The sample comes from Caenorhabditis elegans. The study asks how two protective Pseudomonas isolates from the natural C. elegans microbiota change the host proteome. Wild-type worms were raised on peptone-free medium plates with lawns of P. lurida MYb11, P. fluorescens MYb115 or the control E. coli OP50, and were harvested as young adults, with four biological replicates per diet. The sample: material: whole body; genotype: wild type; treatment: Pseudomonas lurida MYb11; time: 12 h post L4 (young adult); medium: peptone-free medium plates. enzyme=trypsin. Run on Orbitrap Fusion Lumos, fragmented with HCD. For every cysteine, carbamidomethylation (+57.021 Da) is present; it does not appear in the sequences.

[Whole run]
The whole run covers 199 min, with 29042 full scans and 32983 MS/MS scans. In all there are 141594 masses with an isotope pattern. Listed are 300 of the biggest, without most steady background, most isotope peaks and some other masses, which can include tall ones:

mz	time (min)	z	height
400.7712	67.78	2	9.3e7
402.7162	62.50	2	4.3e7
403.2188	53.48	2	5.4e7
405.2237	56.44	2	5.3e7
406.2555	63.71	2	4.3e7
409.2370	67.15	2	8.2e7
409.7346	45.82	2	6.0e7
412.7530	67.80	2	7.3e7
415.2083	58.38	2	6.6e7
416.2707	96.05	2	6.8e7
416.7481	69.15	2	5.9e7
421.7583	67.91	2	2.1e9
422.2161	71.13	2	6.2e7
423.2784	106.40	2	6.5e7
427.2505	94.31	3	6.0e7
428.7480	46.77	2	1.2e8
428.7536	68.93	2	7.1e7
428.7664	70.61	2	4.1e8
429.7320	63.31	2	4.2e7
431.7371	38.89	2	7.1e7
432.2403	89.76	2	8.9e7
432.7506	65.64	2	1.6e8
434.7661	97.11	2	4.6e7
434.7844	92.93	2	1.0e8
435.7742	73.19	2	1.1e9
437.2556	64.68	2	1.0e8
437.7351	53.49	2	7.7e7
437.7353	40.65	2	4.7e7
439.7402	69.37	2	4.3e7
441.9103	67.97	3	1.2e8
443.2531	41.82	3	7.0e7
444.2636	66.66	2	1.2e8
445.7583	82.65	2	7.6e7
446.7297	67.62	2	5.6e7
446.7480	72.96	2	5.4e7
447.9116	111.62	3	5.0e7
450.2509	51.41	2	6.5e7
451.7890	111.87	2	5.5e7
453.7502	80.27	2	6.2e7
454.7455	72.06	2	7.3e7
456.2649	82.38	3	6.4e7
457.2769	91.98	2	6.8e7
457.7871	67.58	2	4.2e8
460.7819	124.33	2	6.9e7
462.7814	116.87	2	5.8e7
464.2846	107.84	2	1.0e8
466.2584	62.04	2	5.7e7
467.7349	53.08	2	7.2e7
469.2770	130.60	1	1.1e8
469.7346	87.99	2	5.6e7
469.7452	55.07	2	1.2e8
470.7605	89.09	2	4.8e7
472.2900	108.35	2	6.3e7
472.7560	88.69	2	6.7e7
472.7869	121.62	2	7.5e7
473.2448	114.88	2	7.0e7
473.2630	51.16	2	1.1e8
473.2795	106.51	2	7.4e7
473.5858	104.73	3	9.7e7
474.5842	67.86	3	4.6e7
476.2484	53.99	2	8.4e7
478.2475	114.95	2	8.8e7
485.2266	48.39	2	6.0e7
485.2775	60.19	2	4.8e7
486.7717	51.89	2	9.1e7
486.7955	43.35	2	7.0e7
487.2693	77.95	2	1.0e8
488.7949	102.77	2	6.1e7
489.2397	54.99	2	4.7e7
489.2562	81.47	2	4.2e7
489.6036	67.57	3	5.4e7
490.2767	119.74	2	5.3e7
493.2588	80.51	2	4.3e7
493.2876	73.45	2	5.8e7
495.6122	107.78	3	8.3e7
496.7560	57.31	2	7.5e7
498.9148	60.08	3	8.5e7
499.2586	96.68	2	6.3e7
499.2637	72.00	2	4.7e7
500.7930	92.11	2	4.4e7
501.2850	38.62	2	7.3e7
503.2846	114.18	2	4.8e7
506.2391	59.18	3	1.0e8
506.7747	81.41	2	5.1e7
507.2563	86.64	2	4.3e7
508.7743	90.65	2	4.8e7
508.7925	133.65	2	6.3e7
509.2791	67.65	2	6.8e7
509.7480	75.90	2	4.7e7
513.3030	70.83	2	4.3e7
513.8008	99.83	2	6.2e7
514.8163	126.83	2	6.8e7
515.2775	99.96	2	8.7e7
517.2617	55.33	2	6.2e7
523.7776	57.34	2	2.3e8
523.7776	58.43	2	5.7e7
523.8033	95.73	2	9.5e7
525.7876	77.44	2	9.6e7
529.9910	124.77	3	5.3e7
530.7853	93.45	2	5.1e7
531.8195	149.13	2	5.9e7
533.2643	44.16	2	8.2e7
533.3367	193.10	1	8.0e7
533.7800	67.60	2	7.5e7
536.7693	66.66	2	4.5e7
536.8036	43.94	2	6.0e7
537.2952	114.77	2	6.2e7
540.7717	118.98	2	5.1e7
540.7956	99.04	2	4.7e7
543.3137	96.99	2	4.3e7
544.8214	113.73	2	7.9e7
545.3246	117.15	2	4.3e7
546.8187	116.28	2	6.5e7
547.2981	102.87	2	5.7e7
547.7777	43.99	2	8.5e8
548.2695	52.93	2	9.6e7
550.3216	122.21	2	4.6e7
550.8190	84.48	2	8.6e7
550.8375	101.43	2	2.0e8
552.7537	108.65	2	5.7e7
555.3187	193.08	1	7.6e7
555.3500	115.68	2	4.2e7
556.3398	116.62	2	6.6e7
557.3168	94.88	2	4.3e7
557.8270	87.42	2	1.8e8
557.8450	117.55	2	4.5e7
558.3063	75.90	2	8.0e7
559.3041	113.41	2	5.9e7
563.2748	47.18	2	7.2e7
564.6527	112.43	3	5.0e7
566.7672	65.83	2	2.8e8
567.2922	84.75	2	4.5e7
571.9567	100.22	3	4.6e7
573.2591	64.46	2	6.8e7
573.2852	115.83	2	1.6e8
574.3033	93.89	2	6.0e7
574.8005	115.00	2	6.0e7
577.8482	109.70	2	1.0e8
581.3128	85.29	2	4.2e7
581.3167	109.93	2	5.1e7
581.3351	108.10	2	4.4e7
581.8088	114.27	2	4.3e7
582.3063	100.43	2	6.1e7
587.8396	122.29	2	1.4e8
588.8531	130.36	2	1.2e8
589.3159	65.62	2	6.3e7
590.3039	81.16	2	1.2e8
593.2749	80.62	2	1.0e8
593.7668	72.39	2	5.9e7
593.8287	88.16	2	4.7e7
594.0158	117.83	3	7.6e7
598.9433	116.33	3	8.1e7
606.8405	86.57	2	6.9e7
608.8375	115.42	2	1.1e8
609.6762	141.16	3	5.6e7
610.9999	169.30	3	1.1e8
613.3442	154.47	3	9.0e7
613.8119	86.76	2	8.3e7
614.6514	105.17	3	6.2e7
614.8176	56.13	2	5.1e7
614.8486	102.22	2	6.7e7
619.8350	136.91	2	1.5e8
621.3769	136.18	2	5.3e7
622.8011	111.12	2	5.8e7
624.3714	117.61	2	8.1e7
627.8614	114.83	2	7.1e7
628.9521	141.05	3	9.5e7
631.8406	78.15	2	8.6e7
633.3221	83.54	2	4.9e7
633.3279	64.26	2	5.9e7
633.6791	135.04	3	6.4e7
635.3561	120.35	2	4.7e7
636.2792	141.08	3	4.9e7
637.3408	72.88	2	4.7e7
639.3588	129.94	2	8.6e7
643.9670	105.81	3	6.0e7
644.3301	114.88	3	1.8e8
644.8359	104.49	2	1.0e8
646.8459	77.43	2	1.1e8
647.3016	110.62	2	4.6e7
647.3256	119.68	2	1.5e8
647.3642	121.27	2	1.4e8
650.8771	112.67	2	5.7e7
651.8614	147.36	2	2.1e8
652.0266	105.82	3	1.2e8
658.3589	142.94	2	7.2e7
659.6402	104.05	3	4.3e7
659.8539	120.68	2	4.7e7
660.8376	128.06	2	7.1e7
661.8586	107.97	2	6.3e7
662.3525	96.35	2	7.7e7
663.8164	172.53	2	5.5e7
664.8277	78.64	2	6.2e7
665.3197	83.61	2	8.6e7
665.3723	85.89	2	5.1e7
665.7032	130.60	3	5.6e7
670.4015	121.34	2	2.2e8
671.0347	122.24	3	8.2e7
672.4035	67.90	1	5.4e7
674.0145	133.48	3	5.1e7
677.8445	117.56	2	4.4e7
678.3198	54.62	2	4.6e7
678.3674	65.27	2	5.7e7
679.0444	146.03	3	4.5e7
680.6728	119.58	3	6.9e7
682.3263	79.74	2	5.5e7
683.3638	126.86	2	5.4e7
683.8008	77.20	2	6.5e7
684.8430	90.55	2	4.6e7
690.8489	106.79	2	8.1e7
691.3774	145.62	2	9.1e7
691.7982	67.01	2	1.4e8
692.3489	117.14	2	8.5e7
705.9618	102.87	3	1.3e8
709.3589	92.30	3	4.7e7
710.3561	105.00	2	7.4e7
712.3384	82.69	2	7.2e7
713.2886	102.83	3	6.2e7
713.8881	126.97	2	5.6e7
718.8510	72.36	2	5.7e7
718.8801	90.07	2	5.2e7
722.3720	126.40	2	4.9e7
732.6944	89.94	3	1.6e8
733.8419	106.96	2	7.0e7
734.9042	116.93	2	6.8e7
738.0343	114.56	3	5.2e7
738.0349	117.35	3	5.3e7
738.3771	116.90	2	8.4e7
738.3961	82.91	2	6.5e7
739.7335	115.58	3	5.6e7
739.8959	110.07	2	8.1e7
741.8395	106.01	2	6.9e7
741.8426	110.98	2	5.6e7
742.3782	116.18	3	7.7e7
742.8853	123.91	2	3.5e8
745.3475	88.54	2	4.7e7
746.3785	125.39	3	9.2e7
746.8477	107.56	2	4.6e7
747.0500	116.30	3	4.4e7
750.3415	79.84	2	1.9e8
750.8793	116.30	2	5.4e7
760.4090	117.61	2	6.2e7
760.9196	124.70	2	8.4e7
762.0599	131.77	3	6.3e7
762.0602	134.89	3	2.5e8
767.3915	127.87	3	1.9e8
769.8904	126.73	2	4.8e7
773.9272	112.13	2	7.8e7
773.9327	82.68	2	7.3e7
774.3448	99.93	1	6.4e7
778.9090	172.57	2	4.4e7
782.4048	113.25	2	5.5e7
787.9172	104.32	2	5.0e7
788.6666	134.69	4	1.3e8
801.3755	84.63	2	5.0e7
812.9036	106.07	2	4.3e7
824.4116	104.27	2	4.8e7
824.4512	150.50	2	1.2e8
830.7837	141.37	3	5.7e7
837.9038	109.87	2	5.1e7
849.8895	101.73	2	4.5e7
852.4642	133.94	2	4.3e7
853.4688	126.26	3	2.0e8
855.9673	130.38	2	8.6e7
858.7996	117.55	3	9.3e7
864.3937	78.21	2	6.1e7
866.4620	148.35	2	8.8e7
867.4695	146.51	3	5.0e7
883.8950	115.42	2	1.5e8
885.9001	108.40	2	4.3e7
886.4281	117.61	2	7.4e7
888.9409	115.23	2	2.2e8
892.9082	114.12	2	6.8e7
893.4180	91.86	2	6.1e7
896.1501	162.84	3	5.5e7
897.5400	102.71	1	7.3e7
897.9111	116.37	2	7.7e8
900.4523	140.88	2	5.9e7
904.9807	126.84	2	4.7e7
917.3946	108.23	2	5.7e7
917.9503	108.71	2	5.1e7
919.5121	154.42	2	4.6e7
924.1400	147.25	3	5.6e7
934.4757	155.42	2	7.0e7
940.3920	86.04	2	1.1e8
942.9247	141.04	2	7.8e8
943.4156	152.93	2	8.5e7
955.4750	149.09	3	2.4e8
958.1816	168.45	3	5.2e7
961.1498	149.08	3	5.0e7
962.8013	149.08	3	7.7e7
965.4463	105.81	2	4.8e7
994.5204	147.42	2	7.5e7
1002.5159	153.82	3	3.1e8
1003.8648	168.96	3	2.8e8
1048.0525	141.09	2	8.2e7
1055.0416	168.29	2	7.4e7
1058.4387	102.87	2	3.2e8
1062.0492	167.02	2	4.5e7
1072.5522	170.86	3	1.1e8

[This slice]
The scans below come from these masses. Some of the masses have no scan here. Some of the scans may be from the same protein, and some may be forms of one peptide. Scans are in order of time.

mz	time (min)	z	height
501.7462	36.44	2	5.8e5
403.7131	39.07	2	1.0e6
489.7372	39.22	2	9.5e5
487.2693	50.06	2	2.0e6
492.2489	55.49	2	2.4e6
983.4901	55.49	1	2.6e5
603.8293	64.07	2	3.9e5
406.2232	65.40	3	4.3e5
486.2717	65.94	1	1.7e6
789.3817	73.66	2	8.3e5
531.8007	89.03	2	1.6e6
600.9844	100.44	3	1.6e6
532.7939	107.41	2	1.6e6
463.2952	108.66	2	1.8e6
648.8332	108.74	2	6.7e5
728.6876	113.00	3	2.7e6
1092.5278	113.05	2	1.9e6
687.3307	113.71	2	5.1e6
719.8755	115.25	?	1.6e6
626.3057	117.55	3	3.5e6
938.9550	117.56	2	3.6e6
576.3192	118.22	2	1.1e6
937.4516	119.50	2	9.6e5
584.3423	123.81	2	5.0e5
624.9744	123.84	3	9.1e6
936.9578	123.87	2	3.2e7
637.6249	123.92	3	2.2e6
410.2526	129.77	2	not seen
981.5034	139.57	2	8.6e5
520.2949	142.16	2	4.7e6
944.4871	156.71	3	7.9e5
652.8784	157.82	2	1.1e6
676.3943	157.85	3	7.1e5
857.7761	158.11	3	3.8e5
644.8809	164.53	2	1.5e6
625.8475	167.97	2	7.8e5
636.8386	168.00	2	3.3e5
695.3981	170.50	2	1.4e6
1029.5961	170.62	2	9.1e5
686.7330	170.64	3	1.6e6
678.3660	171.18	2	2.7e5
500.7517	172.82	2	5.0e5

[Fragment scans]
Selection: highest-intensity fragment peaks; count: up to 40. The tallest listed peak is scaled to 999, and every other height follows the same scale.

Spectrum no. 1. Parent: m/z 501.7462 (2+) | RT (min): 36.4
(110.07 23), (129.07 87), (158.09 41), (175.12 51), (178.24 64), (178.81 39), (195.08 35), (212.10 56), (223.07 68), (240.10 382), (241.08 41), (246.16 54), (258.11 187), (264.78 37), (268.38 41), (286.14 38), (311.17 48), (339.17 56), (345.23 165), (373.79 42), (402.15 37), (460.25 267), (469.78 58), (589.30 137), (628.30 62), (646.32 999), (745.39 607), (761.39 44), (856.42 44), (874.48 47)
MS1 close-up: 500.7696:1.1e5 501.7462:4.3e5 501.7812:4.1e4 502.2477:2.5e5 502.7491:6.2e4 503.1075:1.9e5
Peak assignments:
175.12: y1
246.16: y2
345.23: y3
460.25: y4
589.30: y5
646.32: y6
745.39: y7
258.11: b2
158.09: y1-NH3
628.30: y6-H2O
856.42: y8-NH3
240.10: b2-H2O
241.08: b2-NH3
339.17: b3-H2O
286.14: VGE internal
Leading candidate: EQVGEDVAR
ID confidence: 0.99

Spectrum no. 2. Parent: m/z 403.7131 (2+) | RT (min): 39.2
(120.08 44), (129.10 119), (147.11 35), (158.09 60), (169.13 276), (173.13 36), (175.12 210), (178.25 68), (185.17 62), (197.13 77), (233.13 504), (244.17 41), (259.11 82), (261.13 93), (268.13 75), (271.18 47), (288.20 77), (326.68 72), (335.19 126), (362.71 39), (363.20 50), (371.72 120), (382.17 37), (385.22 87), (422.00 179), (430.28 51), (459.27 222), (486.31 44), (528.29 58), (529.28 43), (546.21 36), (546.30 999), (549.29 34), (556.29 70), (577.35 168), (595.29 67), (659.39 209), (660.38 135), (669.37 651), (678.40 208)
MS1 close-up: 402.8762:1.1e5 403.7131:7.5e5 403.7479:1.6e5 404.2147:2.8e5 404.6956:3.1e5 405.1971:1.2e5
Peak assignments:
175.12: y1
288.20: y2
459.27: y4
546.30: y5
659.39: y6
261.13: b2
158.09: y1-NH3
271.18: y2-NH3
385.22: y3-NH3
528.29: y5-H2O
529.28: y5-NH3
197.13: b2-CH4SO
233.13: a2
371.72: p-CH4SO^2+
259.11: SGN internal
Leading candidate: M(+15.99)LSGNLR
ID confidence: 0.99

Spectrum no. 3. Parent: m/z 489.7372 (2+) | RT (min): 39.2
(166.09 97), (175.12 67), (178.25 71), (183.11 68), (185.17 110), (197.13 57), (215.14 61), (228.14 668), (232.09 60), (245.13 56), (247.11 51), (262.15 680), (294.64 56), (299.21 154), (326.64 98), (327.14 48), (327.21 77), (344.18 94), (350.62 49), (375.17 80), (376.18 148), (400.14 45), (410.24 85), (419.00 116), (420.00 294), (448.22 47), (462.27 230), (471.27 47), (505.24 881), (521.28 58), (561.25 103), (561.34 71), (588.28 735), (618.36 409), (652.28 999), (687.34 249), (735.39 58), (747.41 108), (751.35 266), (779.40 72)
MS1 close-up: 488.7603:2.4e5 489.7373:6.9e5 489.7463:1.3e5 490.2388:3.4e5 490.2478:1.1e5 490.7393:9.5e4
Peak assignments:
175.12: y1
262.15: y2
448.22: y4
505.24: y5
652.28: y6
326.64: y6^2+
751.35: y7
376.18: y7^2+
228.14: b3
327.21: b4
245.13: y2-NH3
588.28: y6-CH4SO
294.64: y6-CH4SO^2+
687.34: y7-CH4SO
344.18: y7-CH4SO^2+
410.24: b5-CH4SO
299.21: a4
247.11: VM(+15.99) internal
375.17: VM(+15.99)GA internal
Leading candidate: GGLVM(+15.99)GADSR
ID confidence: 0.99
Probable co-eluting peptide: SGSEGVSSLR, charge 2, m/z 489.75; its peaks: b3 232.09, y4 462.27, y5 561.34, y6 618.36, y7 747.41

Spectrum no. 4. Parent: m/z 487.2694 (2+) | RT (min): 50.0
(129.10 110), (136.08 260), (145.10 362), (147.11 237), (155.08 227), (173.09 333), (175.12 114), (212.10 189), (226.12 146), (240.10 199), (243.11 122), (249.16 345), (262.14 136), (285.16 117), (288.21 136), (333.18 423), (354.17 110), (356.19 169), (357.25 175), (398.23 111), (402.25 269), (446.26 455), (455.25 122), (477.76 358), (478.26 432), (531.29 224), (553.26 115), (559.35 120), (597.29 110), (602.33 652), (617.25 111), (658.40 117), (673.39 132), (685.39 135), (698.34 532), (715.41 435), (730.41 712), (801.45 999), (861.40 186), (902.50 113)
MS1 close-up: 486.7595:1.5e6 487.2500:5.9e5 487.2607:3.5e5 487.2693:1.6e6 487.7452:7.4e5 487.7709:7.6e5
Peak assignments:
147.11: y1
262.14: y2
333.18: y3
446.26: y4
559.35: y5
673.39: y6
730.41: y7
801.45: y8
902.50: y9
173.09: b2
129.10: y1-H2O
155.08: b2-H2O
226.12: b3-H2O
145.10: a2
243.11: AGN internal
285.16: GNI internal
356.19: AGNI internal
Leading candidate: ATAGNIIADK
ID confidence: 0.99

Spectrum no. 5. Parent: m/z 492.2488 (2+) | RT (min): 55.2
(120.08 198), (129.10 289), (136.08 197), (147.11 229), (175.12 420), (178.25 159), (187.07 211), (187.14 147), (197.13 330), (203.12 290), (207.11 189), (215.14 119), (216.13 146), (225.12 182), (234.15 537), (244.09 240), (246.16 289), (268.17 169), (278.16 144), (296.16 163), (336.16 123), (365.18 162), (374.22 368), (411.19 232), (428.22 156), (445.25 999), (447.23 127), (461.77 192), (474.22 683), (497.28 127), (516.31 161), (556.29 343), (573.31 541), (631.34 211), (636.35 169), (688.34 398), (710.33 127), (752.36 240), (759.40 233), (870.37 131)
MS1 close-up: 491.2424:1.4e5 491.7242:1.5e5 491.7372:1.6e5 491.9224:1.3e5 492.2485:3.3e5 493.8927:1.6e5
Peak assignments:
175.12: y1
246.16: y2
374.22: y3
445.25: y4
573.31: y5
688.34: y6
225.12: b2
296.16: b3
411.19: b4
556.29: y5-NH3
336.16: y6-NH3^2+
207.11: b2-H2O
278.16: b3-H2O
197.13: a2
268.17: a3
187.07: AD internal
244.09: DQ internal
Leading candidate: (-17.03)-QLADQAQAR
ID confidence: 0.99

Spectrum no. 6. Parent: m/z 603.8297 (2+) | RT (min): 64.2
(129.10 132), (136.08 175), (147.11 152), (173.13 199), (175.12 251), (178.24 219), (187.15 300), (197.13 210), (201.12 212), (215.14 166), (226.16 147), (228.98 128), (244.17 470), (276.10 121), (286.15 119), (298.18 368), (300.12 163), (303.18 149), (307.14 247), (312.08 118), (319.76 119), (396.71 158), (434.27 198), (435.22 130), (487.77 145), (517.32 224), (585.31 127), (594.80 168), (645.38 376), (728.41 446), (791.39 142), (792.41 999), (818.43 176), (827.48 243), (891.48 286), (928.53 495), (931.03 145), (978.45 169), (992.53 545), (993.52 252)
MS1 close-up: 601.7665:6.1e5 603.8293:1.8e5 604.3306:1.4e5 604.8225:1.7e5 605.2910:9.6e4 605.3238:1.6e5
Peak assignments:
175.12: y1
303.18: y2
517.32: y4
645.38: y5
792.41: y6
396.71: y6^2+
891.48: y7
992.53: y8
215.14: b2
286.15: y2-NH3
728.41: y6-CH4SO
827.48: y7-CH4SO
928.53: y8-CH4SO
487.77: y8-H2O^2+
197.13: b2-H2O
298.18: b3-H2O
187.15: a2
173.13: TV-CO internal
201.12: TV internal
276.10: M(+15.99)Q internal
Leading candidate: LTTVM(+15.99)QTLQR
ID confidence: 0.99

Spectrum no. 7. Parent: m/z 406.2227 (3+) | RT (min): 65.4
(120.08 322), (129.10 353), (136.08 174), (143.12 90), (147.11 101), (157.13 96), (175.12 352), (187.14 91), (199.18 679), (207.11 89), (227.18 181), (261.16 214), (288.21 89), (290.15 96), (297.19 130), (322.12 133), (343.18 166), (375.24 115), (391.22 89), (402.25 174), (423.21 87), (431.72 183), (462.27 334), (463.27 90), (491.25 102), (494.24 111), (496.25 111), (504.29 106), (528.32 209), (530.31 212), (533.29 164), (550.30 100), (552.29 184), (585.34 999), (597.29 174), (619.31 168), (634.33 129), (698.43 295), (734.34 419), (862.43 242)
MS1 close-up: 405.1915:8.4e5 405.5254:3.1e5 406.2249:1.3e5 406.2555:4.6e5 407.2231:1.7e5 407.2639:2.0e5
Peak assignments:
175.12: y1
375.24: y3
504.29: y4
619.31: y5
734.34: y6
862.43: y7
431.72: y7^2+
552.29: y10^2+
423.21: y7-NH3^2+
157.13: a2
Leading candidate: LAGIKDDELSR
ID confidence: 0.99

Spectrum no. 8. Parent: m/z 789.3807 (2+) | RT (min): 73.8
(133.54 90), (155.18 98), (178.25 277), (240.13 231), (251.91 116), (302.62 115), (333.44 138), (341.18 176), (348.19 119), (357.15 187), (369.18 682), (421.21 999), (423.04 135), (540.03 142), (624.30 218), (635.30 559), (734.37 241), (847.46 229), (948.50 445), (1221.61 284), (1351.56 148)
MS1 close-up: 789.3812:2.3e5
Peak assignments:
348.19: y4
635.30: y7
734.37: y8
847.46: y9
948.50: y10
1221.61: y12
357.15: b3
Leading candidate: NNQCITLVGETGSGK
ID confidence: 0.90

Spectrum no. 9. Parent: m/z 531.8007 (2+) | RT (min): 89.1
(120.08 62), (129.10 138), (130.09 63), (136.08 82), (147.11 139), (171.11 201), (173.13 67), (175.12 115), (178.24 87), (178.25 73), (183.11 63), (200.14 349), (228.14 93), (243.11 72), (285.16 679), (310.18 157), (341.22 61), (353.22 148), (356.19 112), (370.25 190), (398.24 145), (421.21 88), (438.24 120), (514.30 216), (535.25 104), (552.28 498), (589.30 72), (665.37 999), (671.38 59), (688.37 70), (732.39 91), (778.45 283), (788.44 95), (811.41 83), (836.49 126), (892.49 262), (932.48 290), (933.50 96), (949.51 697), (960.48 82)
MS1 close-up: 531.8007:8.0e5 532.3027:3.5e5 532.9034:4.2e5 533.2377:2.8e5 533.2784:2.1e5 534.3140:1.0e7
Peak assignments:
147.11: y1
310.18: y2
438.24: y3
552.28: y4
665.37: y5
778.45: y6
892.49: y7
949.51: y8
171.11: b2
285.16: b3
398.24: b4
129.10: y1-H2O
130.09: y1-NH3
421.21: y3-NH3
535.25: y4-NH3
932.48: y8-NH3
370.25: a4
200.14: NI-CO internal
228.14: NI internal
243.11: NQ internal
341.22: NIL internal
356.19: LNQ internal
136.08: imm(Y)
Leading candidate: LGNILNQYK
ID confidence: 0.99

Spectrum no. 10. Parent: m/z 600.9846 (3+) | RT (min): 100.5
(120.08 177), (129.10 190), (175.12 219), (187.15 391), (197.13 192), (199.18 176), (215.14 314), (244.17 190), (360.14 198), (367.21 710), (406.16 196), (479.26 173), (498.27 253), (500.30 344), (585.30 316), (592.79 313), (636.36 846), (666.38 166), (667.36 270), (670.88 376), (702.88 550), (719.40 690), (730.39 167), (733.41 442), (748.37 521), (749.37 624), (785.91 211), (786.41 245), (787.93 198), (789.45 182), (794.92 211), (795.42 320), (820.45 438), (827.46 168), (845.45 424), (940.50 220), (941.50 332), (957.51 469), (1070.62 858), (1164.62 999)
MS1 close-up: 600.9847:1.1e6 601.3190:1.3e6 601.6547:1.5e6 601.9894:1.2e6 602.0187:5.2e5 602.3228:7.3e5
Peak assignments:
175.12: y1
498.27: y4
585.30: y5
748.37: y6
500.30: b4
940.50: b8
120.08: imm(F)
Leading candidate: RVPFPTQNIYSPPER
ID confidence: 0.90

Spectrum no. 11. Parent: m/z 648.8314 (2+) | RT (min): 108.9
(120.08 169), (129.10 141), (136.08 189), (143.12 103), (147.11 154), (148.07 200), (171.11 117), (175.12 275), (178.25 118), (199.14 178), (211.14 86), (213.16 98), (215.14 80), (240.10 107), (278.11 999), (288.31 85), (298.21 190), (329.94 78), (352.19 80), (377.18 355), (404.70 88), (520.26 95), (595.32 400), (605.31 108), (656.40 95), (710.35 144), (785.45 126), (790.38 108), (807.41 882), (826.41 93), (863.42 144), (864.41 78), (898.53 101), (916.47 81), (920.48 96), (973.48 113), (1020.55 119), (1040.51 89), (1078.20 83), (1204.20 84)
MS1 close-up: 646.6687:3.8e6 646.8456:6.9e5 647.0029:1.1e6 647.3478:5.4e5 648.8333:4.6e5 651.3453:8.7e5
Peak assignments:
175.12: y1
595.32: y5
710.35: y6
807.41: y7
278.11: b2
377.18: b3
790.38: y7-NH3
211.14: IP internal
213.16: VI internal
136.08: imm(Y)
Leading candidate: YNVIPN(+0.98)SGYLR
ID confidence: 0.99

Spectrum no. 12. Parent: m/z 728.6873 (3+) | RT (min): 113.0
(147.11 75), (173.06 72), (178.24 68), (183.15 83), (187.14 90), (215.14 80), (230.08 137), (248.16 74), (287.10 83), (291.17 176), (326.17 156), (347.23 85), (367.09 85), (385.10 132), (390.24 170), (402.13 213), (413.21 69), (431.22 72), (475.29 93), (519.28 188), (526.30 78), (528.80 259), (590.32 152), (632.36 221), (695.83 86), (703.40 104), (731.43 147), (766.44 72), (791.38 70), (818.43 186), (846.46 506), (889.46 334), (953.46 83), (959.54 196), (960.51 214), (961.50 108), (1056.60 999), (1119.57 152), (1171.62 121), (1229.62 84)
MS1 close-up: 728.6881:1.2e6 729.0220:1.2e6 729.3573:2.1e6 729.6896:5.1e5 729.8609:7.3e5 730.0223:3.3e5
Peak assignments:
147.11: y1
248.16: y2
347.23: y3
475.29: y4
590.32: y5
703.40: y6
818.43: y7
889.46: y8
960.51: y9
215.14: b2
431.22: b4
1229.62: y13-NH3
326.17: b3-H2O
413.21: b4-H2O
526.30: b5-H2O
187.14: a2
Leading candidate: LTESIYACGAGTAADLDQVTK
ID confidence: 0.99
Probable co-eluting peptide: GDNDPIDVIEVGSK, charge 2, m/z 729.36; its peaks: b2 173.06, b3 287.10, y3 291.17, y4 390.24, b4 402.13, y5 519.28, y6 632.36, y7 731.43, y8 846.46, y9 959.54, y10 1056.60

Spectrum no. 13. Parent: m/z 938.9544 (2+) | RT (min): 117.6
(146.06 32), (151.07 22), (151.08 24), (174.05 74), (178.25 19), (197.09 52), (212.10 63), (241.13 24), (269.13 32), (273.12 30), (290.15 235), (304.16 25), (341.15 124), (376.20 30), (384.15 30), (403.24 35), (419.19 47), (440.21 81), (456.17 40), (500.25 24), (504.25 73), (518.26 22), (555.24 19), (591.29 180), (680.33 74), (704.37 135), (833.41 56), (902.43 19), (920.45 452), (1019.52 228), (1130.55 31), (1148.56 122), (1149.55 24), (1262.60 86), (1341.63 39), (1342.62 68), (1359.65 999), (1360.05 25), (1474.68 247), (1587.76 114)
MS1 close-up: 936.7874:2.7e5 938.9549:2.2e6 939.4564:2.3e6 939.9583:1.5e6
Peak assignments:
376.20: y3
504.25: y5
591.29: y6
704.37: y7
833.41: y8
920.45: y9
1019.52: y10
1148.56: y11
1262.60: y12
1359.65: y13
680.33: y13^2+
1474.68: y14
1587.76: y15
290.15: b2
403.24: b3
518.26: b4
1130.55: y11-H2O
1341.63: y13-H2O
1342.62: y13-NH3
500.25: b4-H2O
212.10: PN internal
304.16: W(+3.99)L internal
341.15: PNE internal
419.19: W(+3.99)LD internal
440.21: LDPN internal
456.17: DPNE internal
Leading candidate: VW(+3.99)LDPNEVSEISGANSR
ID confidence: 0.90

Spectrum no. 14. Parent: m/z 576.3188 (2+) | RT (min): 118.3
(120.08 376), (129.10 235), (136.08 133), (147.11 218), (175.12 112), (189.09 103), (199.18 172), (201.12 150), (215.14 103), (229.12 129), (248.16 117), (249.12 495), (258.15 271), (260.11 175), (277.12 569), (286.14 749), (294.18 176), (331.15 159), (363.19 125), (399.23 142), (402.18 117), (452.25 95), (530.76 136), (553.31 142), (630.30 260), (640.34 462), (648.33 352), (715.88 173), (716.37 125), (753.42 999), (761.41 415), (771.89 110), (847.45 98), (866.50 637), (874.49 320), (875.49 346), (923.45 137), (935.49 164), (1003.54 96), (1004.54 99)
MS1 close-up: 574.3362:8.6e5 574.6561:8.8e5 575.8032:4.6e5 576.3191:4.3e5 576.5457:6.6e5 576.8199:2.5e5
Peak assignments:
147.11: y1
248.16: y2
452.25: y4
553.31: y5
640.34: y6
753.42: y7
866.50: y8
286.14: b3
399.23: b4
129.10: y1-H2O
258.15: a3
189.09: ST internal
201.12: LS internal
249.12: FT internal
120.08: imm(F)
Leading candidate: DGLILSTGFTK
ID confidence: 0.99

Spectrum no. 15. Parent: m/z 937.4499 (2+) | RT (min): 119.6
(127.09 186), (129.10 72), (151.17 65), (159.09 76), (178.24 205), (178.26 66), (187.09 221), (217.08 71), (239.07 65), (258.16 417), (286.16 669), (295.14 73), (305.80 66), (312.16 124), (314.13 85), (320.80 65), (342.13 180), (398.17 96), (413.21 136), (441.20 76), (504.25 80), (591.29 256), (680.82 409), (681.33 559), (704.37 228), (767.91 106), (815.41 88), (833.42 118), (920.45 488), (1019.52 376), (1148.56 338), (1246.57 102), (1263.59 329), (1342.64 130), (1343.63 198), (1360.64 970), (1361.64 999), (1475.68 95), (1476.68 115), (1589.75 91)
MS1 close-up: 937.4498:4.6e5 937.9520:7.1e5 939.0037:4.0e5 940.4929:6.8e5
Compared with scan 13, the neutral mass is about 3.01 Da lighter. The peaks in common include that scan's y5, y6, y7, y8, y9, y10 and y11.
Peak assignments:
504.25: y5
591.29: y6
704.37: y7
833.42: y8
920.45: y9
1019.52: y10
1148.56: y11
1263.59: y12
1360.64: y13
680.82: y13^2+
1475.68: y14
286.16: b2
815.41: y8-H2O
1246.57: y12-NH3
1342.64: y13-H2O
258.16: a2
342.13: PN(+0.98)E internal
441.20: LDPN(+0.98) internal
159.09: imm(W)
681.33: y13^2+ isotope
1343.63: y13-H2O isotope
1361.64: y13 isotope
1476.68: y14 isotope
Leading candidate: VWLDPN(+0.98)EVSEISGANSR
ID confidence: 0.99

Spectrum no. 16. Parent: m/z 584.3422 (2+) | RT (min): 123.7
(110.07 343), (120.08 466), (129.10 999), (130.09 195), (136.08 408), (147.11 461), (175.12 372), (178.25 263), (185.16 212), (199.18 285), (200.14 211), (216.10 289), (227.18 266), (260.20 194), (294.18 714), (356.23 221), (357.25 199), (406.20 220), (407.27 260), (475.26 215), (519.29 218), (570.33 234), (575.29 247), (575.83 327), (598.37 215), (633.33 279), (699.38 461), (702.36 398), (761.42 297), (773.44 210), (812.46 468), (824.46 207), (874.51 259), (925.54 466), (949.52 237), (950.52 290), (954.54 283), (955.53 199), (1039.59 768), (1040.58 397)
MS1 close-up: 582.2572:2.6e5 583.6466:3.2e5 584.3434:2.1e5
Peak assignments:
147.11: y1
294.18: y2
407.27: y3
570.33: y4
699.38: y5
812.46: y6
925.54: y7
1039.59: y8
356.23: b3
598.37: b5
761.42: b6
874.51: b7
129.10: y1-H2O
130.09: y1-NH3
575.83: p-NH3^2+
199.18: LI-CO internal
227.18: LI internal
406.20: IEY internal
519.29: LIEY internal
120.08: imm(F)
136.08: imm(Y)
Leading candidate: KNLIEYIFK
ID confidence: 0.99

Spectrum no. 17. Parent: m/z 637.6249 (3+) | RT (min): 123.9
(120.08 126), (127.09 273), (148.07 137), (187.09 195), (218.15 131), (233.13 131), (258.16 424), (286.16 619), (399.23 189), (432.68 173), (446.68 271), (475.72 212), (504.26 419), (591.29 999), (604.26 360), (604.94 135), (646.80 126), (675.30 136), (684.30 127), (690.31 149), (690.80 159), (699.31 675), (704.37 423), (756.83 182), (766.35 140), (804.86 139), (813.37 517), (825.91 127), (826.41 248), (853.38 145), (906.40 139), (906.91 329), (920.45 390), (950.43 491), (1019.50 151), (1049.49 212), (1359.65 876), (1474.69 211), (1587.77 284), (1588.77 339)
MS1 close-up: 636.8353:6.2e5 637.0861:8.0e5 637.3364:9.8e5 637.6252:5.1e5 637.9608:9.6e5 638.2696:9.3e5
Against scan 13, this peptide measures about 33.96 Da heavier. Shared peaks include that scan's y5, y6, y7, y9 and y13.
Peak assignments:
504.26: y5
591.29: y6
704.37: y7
920.45: y9
1359.65: y13
756.83: y14^2+
813.37: y15^2+
906.40: y16^2+
286.16: b2
804.86: y15-NH3^2+
258.16: a2
Leading candidate: VWLDPNEVSEISGANSR and a potassium ion in place of a proton (+37.956 Da), position not fixed by the fragments
ID confidence: 0.90

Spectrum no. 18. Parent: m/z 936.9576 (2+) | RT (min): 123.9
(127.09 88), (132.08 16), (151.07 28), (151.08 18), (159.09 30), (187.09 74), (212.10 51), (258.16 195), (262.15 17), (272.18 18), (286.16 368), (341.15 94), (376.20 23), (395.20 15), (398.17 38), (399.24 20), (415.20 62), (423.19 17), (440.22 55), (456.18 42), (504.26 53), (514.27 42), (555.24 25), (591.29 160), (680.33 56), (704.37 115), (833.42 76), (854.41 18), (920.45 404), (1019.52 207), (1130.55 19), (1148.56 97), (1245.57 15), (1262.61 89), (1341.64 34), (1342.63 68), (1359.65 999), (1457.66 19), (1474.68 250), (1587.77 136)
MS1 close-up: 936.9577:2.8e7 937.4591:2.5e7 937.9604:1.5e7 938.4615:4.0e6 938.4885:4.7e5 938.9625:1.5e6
Compared with scan 15, this peptide measures about 0.98 Da lighter. Recurring here: that scan's b2, y5, y6, y7, y8, y9, y10 and y11. Shifted by that mass, divided by the ion's charge: that scan's y12 to 1262.61, y13 to 1359.65, y13^2+ to 680.33, y14 to 1474.68.
Peak assignments:
262.15: y2
376.20: y3
504.26: y5
591.29: y6
704.37: y7
833.42: y8
920.45: y9
1019.52: y10
1148.56: y11
1262.61: y12
1359.65: y13
680.33: y13^2+
1474.68: y14
1587.77: y15
286.16: b2
399.24: b3
514.27: b4
854.41: b7
1130.55: y11-H2O
1245.57: y12-NH3
1341.64: y13-H2O
1342.63: y13-NH3
1457.66: y14-NH3
258.16: a2
212.10: PN internal
341.15: PNE internal
415.20: WLD internal
440.22: LDPN internal
456.18: DPNE internal
159.09: imm(W)
Leading candidate: VWLDPNEVSEISGANSR
ID confidence: 0.99

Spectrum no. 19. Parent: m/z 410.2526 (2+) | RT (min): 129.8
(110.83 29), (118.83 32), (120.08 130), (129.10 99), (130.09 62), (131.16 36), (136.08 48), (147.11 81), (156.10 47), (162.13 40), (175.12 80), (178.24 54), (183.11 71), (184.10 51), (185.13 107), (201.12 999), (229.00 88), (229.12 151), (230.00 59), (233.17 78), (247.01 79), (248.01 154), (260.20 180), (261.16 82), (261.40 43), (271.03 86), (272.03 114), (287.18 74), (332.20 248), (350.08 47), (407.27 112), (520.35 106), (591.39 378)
Peak assignments:
147.11: y1
260.20: y2
407.27: y3
520.35: y4
591.39: y5
229.12: b2
129.10: y1-H2O
130.09: y1-NH3
201.12: a2
185.13: LA internal
233.17: LF-CO internal
261.16: LF internal
332.20: ALF internal
120.08: imm(F)
Leading candidate: DLALFLK
ID confidence: 0.99

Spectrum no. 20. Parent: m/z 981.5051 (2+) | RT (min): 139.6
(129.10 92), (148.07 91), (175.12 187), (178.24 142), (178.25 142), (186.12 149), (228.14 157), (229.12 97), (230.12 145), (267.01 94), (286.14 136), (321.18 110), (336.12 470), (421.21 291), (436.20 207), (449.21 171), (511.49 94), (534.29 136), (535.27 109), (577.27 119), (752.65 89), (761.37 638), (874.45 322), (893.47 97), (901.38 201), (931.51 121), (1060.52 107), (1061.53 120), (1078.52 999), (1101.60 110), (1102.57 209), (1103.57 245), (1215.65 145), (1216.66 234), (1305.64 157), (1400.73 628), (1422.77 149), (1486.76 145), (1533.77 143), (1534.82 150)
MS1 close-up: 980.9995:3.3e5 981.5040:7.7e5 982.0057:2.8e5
Peak assignments: none made
Leading candidate: none found

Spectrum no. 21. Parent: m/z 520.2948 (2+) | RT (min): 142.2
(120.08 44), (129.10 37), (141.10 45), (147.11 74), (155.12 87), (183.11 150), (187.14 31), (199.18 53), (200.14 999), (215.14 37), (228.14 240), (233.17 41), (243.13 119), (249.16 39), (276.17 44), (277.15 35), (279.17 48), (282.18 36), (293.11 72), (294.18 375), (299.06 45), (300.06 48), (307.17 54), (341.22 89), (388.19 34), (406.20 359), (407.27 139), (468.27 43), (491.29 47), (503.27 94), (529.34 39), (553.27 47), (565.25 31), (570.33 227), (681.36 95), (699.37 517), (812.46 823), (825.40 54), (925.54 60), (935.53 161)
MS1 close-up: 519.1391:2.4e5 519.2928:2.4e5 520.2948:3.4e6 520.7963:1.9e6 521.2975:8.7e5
Relative to scan 16, the neutral mass is about 128.09 Da lighter. The peaks in common include scan 16's y1, y2, y3, y4, y5, y6 and y7. Moved by the same mass: scan 16's b3 to 228.14 (b2 here).
Peak assignments:
147.11: y1
294.18: y2
407.27: y3
570.33: y4
699.37: y5
812.46: y6
925.54: y7
228.14: b2
341.22: b3
129.10: y1-H2O
276.17: y2-H2O
277.15: y2-NH3
681.36: y5-H2O
200.14: a2
215.14: IE-CO internal
243.13: IE internal
293.11: EY internal
388.19: IEY-H2O internal
406.20: IEY internal
553.27: EYIF internal
120.08: imm(F)
Leading candidate: NLIEYIFK
ID confidence: 0.99

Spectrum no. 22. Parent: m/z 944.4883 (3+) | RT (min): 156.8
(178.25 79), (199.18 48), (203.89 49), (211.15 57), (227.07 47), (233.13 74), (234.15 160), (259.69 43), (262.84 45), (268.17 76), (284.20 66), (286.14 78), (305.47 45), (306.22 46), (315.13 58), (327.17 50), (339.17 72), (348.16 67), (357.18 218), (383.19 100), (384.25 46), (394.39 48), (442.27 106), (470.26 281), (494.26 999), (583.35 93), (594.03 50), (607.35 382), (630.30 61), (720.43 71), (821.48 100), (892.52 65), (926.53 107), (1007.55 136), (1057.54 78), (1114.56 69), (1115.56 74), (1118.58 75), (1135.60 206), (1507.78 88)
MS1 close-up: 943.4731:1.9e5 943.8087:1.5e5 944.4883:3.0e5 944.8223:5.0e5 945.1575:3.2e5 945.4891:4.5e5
Peak assignments:
234.15: y2
494.26: y4
607.35: y5
720.43: y6
821.48: y7
892.52: y8
1007.55: y9
1135.60: y10
1507.78: y14
357.18: b4
470.26: b5
583.35: b6
1057.54: b11
1114.56: b12
1118.58: y10-NH3
339.17: b4-H2O
442.27: a5
211.15: PI internal
268.17: LGP internal
284.20: LGI internal
286.14: DLG internal
348.16: PYS internal
383.19: PIGD internal
1115.56: b12 isotope
Leading candidate: ADLGIICGSGLGPIGDTVQDATILPYSK
ID confidence: 0.99

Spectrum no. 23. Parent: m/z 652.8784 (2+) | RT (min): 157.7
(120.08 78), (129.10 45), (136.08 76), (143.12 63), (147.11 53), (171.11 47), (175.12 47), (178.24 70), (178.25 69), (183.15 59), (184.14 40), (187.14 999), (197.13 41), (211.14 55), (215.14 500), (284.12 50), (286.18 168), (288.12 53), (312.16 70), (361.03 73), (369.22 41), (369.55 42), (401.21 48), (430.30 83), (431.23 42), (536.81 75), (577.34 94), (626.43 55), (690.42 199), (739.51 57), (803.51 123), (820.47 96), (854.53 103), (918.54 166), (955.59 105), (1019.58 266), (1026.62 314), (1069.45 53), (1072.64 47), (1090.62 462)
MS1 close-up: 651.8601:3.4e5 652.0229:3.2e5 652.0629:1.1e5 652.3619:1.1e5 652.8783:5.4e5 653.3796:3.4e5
Peak assignments:
147.11: y1
430.30: y4
577.34: y5
690.42: y6
803.51: y7
918.54: y8
1019.58: y9
1090.62: y10
215.14: b2
286.18: b3
129.10: y1-H2O
626.43: y6-CH4SO
739.51: y7-CH4SO
854.53: y8-CH4SO
955.59: y9-CH4SO
1026.62: y10-CH4SO
536.81: y10-H2O^2+
197.13: b2-H2O
369.22: b4-H2O
187.14: a2
143.12: GL-CO internal
171.11: GL internal
288.12: ATD internal
401.21: LATD internal
431.23: ILM(+15.99)G internal
Leading candidate: TLATDILM(+15.99)GLIK
ID confidence: 0.99

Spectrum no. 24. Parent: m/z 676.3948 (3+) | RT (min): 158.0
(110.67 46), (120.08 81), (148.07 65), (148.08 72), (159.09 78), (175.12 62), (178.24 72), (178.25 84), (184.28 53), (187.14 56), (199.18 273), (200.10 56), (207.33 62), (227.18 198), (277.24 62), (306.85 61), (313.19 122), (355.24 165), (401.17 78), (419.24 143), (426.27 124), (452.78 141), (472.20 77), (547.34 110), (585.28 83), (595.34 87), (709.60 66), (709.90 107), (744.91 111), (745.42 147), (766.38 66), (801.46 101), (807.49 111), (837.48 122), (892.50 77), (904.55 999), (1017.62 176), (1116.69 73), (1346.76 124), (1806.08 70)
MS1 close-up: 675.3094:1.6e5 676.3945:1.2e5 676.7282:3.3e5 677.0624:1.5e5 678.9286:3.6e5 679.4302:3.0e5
Peak assignments:
175.12: y1
419.24: y3
547.34: y4
807.49: y6
904.55: y7
452.78: y7^2+
1017.62: y8
1116.69: y9
1346.76: y11
744.91: y13^2+
801.46: y14^2+
227.18: b2
355.24: b3
426.27: b4
892.50: y16-NH3^2+
199.18: a2
200.10: QA internal
313.19: LQA internal
401.17: ADDV internal
120.08: imm(F)
745.42: y13^2+ isotope
Leading candidate: LLQAIAADDVLPFLKPFR
ID confidence: 0.99

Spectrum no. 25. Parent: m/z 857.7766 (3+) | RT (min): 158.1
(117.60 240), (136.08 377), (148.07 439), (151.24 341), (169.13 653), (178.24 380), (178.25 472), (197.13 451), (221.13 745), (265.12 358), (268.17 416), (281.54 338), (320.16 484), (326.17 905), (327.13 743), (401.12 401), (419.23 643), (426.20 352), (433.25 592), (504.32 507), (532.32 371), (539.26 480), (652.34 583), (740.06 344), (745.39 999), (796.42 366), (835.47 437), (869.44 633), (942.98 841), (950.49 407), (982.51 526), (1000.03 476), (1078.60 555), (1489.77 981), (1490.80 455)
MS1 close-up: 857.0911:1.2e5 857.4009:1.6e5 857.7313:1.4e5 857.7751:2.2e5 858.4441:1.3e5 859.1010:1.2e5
Peak assignments:
835.47: y7
950.49: y8
1078.60: y9
1489.77: y13
745.39: y13^2+
869.44: y15^2+
942.98: y16^2+
221.13: a2
326.17: PVE internal
136.08: imm(Y)
Leading candidate: TFPVEIFFTPNAEKDYLEAAIR
ID confidence: 0.90

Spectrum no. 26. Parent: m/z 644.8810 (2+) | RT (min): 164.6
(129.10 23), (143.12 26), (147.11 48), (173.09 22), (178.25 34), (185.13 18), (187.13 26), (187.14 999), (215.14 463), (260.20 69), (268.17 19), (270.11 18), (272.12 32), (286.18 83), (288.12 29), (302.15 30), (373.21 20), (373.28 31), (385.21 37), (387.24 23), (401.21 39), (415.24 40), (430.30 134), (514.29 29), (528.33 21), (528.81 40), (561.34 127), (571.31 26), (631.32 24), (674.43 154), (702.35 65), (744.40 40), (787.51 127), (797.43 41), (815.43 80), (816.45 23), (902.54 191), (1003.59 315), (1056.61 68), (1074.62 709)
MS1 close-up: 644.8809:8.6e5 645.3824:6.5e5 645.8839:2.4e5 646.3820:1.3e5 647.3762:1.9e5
Against scan 23, this peptide measures about 15.99 Da lighter. The peaks in common include scan 23's b2, b3, y1 and y4. Moved by the same mass: scan 23's y5 to 561.34, y6 to 674.43, y7 to 787.51, y8 to 902.54, y9 to 1003.59.
Peak assignments:
147.11: y1
260.20: y2
373.28: y3
430.30: y4
561.34: y5
674.43: y6
787.51: y7
902.54: y8
1003.59: y9
1074.62: y10
215.14: b2
286.18: b3
129.10: y1-H2O
1056.61: y10-H2O
528.81: y10-H2O^2+
268.17: b3-H2O
187.14: a2
173.09: AT internal
185.13: LA internal
270.11: ATD-H2O internal
288.12: ATD internal
302.15: LMG internal
401.21: LATD internal
415.24: ILMG internal
Leading candidate: TLATDILMGLIK
ID confidence: 0.99

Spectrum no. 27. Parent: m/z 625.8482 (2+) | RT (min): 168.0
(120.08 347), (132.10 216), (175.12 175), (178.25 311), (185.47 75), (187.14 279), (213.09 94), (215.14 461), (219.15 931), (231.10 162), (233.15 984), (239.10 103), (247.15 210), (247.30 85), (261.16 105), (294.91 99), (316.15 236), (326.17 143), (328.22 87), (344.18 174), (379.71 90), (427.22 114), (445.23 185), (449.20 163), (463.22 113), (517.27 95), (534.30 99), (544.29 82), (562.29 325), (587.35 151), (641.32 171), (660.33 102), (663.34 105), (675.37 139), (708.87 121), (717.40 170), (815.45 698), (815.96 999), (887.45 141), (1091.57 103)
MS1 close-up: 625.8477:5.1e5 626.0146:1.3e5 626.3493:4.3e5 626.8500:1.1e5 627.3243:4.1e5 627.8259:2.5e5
Peak assignments:
132.10: y1
233.15: y2
247.15: b2
449.20: b4
562.29: b5
675.37: b6
215.14: y2-H2O
328.22: y3-H2O
887.45: b8-H2O
219.15: a2
534.30: a5
213.09: TE-H2O internal
231.10: TE internal
326.17: ITE-H2O internal
344.18: ITE internal
445.23: TEIT internal
120.08: imm(F)
Leading candidate: FVSDIITEITL
ID confidence: 0.99

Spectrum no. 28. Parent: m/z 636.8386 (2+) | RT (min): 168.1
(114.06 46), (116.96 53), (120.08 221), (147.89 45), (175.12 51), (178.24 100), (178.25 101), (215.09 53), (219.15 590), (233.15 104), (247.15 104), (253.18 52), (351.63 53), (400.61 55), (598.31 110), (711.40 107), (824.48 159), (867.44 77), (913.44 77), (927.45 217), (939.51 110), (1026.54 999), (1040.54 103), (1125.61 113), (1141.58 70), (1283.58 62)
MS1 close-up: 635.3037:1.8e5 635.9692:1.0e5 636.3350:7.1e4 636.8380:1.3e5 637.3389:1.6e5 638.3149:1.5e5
Peak assignments:
233.15: y2
598.31: y5
711.40: y6
824.48: y7
939.51: y8
1026.54: y9
1125.61: y10
247.15: b2
927.45: b8
1040.54: b9
1141.58: b10
219.15: a2
120.08: imm(F)
Leading candidate: FVSDIITEITL plus a sodium ion in place of a proton (+21.982 Da), site not determined
ID confidence: 0.90

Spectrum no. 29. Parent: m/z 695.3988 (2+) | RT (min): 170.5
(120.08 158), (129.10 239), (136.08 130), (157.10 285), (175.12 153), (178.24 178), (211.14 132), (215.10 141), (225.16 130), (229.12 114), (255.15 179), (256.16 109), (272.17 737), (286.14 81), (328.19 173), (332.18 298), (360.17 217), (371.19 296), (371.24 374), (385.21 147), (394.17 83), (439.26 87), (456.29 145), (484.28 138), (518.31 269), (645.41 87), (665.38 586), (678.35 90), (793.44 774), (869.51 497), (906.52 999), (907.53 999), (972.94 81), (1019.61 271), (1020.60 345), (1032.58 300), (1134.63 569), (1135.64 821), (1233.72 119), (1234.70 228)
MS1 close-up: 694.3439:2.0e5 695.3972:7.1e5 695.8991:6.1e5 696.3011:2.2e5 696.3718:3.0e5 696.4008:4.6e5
Peak assignments:
175.12: y1
272.17: y2
371.24: y3
518.31: y4
665.38: y5
793.44: y6
906.52: y7
1019.61: y8
1134.63: y9
1233.72: y10
157.10: b2
256.16: b3
371.19: b4
484.28: b5
255.15: y2-NH3
129.10: a2
456.29: a5
215.10: VD internal
229.12: DI internal
328.19: VDI internal
120.08: imm(F)
907.53: y7 isotope
1020.60: y8 isotope
Leading candidate: GVVDILQFFVPR
ID confidence: 0.99

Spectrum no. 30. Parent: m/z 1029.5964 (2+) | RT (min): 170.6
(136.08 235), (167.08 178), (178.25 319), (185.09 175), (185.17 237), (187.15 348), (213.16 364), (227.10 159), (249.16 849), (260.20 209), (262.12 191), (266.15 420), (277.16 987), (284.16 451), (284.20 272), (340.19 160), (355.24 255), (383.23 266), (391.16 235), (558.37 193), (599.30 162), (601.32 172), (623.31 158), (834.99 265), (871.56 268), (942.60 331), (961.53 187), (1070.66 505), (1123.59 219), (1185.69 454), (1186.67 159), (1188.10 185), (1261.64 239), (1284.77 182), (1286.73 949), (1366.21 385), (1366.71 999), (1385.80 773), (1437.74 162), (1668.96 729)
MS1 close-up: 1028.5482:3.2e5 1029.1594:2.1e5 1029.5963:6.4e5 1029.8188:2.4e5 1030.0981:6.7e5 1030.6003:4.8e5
Peak assignments:
260.20: y2
558.37: y5
871.56: y8
942.60: y9
1070.66: y11
1185.69: y12
1286.73: y13
1385.80: y14
1668.96: y17
834.99: y17^2+
277.16: b2
249.16: a2
167.08: PS-H2O internal
185.09: PS internal
266.15: PSV-H2O internal
284.16: PSV internal
383.23: PSVV internal
599.30: PSVVTD internal
136.08: imm(Y)
Leading candidate: IYIPSVVTDGAASLINAIIK
ID confidence: 0.99

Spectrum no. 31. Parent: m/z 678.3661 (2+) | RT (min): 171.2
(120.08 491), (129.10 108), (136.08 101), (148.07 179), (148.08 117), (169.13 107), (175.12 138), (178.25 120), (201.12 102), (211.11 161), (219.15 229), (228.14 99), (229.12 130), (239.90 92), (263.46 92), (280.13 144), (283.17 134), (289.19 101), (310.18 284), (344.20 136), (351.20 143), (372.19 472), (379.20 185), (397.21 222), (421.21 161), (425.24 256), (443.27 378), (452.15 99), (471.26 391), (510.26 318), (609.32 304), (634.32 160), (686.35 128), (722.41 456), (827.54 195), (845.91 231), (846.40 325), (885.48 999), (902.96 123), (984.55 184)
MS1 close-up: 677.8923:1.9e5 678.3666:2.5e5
Peak assignments:
310.18: y2
510.26: y4
609.32: y5
722.41: y6
885.48: y7
984.55: y8
372.19: b3
471.26: b4
634.32: b5
129.10: y1-H2O
421.21: y3-H2O
344.20: a3
443.27: a4
120.08: imm(F)
136.08: imm(Y)
Leading candidate: (-17.03)-QLFVYLVAEYK
ID confidence: 0.99

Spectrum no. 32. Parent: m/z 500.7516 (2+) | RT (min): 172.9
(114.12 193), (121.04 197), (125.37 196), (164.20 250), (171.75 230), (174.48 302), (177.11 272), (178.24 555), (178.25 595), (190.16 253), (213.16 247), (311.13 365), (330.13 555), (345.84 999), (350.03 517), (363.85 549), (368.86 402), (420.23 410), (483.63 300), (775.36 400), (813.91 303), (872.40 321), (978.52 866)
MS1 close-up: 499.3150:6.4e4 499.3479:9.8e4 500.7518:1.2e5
Peak assignments: none made
Leading candidate: none found

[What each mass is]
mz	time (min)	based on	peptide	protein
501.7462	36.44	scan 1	EQVGEDVAR	pnp-1
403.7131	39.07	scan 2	M(+15.99)LSGNLR	pbs-2
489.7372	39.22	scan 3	GGLVM(+15.99)GADSR	pbs-2
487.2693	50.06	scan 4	ATAGNIIADK	pbs-2
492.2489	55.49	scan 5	(-17.03)-QLADQAQAR	rpl-19
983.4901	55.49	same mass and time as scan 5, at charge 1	(-17.03)-QLADQAQAR	rpl-19
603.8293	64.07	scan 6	LTTVM(+15.99)QTLQR	ddx-15
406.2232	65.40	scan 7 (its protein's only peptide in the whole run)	LAGIKDDELSR	cyk-7 (rests on one peptide)
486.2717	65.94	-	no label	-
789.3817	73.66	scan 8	NNQCITLVGETGSGK	ddx-15
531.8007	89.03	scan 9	LGNILNQYK	ubh-4
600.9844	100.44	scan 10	RVPFPTQNIYSPPER	C23H3.2
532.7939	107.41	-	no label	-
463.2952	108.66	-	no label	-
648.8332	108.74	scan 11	YNVIPN(+0.98)SGYLR	spcs-3
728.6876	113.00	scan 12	LTESIYACGAGTAADLDQVTK	pbs-2
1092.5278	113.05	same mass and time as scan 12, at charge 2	LTESIYACGAGTAADLDQVTK	pbs-2
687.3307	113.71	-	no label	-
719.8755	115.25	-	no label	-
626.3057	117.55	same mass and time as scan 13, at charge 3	VW(+3.99)LDPNEVSEISGANSR	rpl-19
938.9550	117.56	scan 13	VW(+3.99)LDPNEVSEISGANSR	rpl-19
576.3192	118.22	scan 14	DGLILSTGFTK	cor-1
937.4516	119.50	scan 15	VWLDPN(+0.98)EVSEISGANSR	rpl-19
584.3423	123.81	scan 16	KNLIEYIFK	rpl-19
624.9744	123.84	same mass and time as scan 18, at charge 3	VWLDPNEVSEISGANSR	rpl-19
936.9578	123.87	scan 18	VWLDPNEVSEISGANSR	rpl-19
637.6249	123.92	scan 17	VWLDPNEVSEISGANSR and a potassium ion in place of a proton (+37.956 Da), position not fixed by the fragments	rpl-19
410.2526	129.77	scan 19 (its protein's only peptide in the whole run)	DLALFLK	smk-1 (rests on one peptide)
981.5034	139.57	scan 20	no label	-
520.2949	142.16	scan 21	NLIEYIFK	rpl-19
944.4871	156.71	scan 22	ADLGIICGSGLGPIGDTVQDATILPYSK	pnp-1
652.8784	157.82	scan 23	TLATDILM(+15.99)GLIK	ddx-15
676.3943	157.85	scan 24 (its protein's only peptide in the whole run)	LLQAIAADDVLPFLKPFR	kcc-2 (rests on one peptide)
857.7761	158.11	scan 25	TFPVEIFFTPNAEKDYLEAAIR	ddx-15
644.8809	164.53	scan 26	TLATDILMGLIK	ddx-15
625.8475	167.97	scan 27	FVSDIITEITL	pnp-1
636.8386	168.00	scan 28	FVSDIITEITL and a sodium ion in place of a proton (+21.982 Da), position not fixed by the fragments	pnp-1
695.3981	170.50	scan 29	GVVDILQFFVPR	cor-1
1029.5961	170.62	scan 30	IYIPSVVTDGAASLINAIIK	air-1
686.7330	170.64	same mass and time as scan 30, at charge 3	IYIPSVVTDGAASLINAIIK	air-1
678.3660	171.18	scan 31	(-17.03)-QLFVYLVAEYK	spcs-3
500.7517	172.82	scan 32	no label	-

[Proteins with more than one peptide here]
- Scans 1, 22, 27 and 28: 3 peptides of Purine nucleoside phosphorylase (pnp-1, U4PSA1). These scans cover residues 51-87 and 308-318 of its 318 residues.
- Scans 2, 3, 4 and 12: 4 peptides of Proteasome subunit beta (pbs-2, O62102). These scans cover residues 56-75 and 83-110 of its 277 residues.
- Scans 5, 13, 15, 16, 17, 18 and 21: 4 peptides of Large ribosomal subunit protein eL19 (rpl-19, O02639). These scans cover residues 22-38, 136-144 and 154-162 of its 198 residues.
- Scans 6, 8, 23, 25 and 26: 4 peptides of Pre-mRNA-splicing factor ATP-dependent RNA helicase ddx-15 (ddx-15, Q20875). These scans cover residues 91-105, 210-221, 260-281 and 724-733 of its 739 residues.
- Scans 11 and 31: 2 peptides of Signal peptidase complex subunit 3 (spcs-3, P34525). These scans cover residues 84-94 and 148-158 of its 180 residues.
- Scans 14 and 29: 2 peptides of Coronin-like protein cor-1 (cor-1, Q21624). These scans cover residues 226-236 and 339-350 of its 607 residues.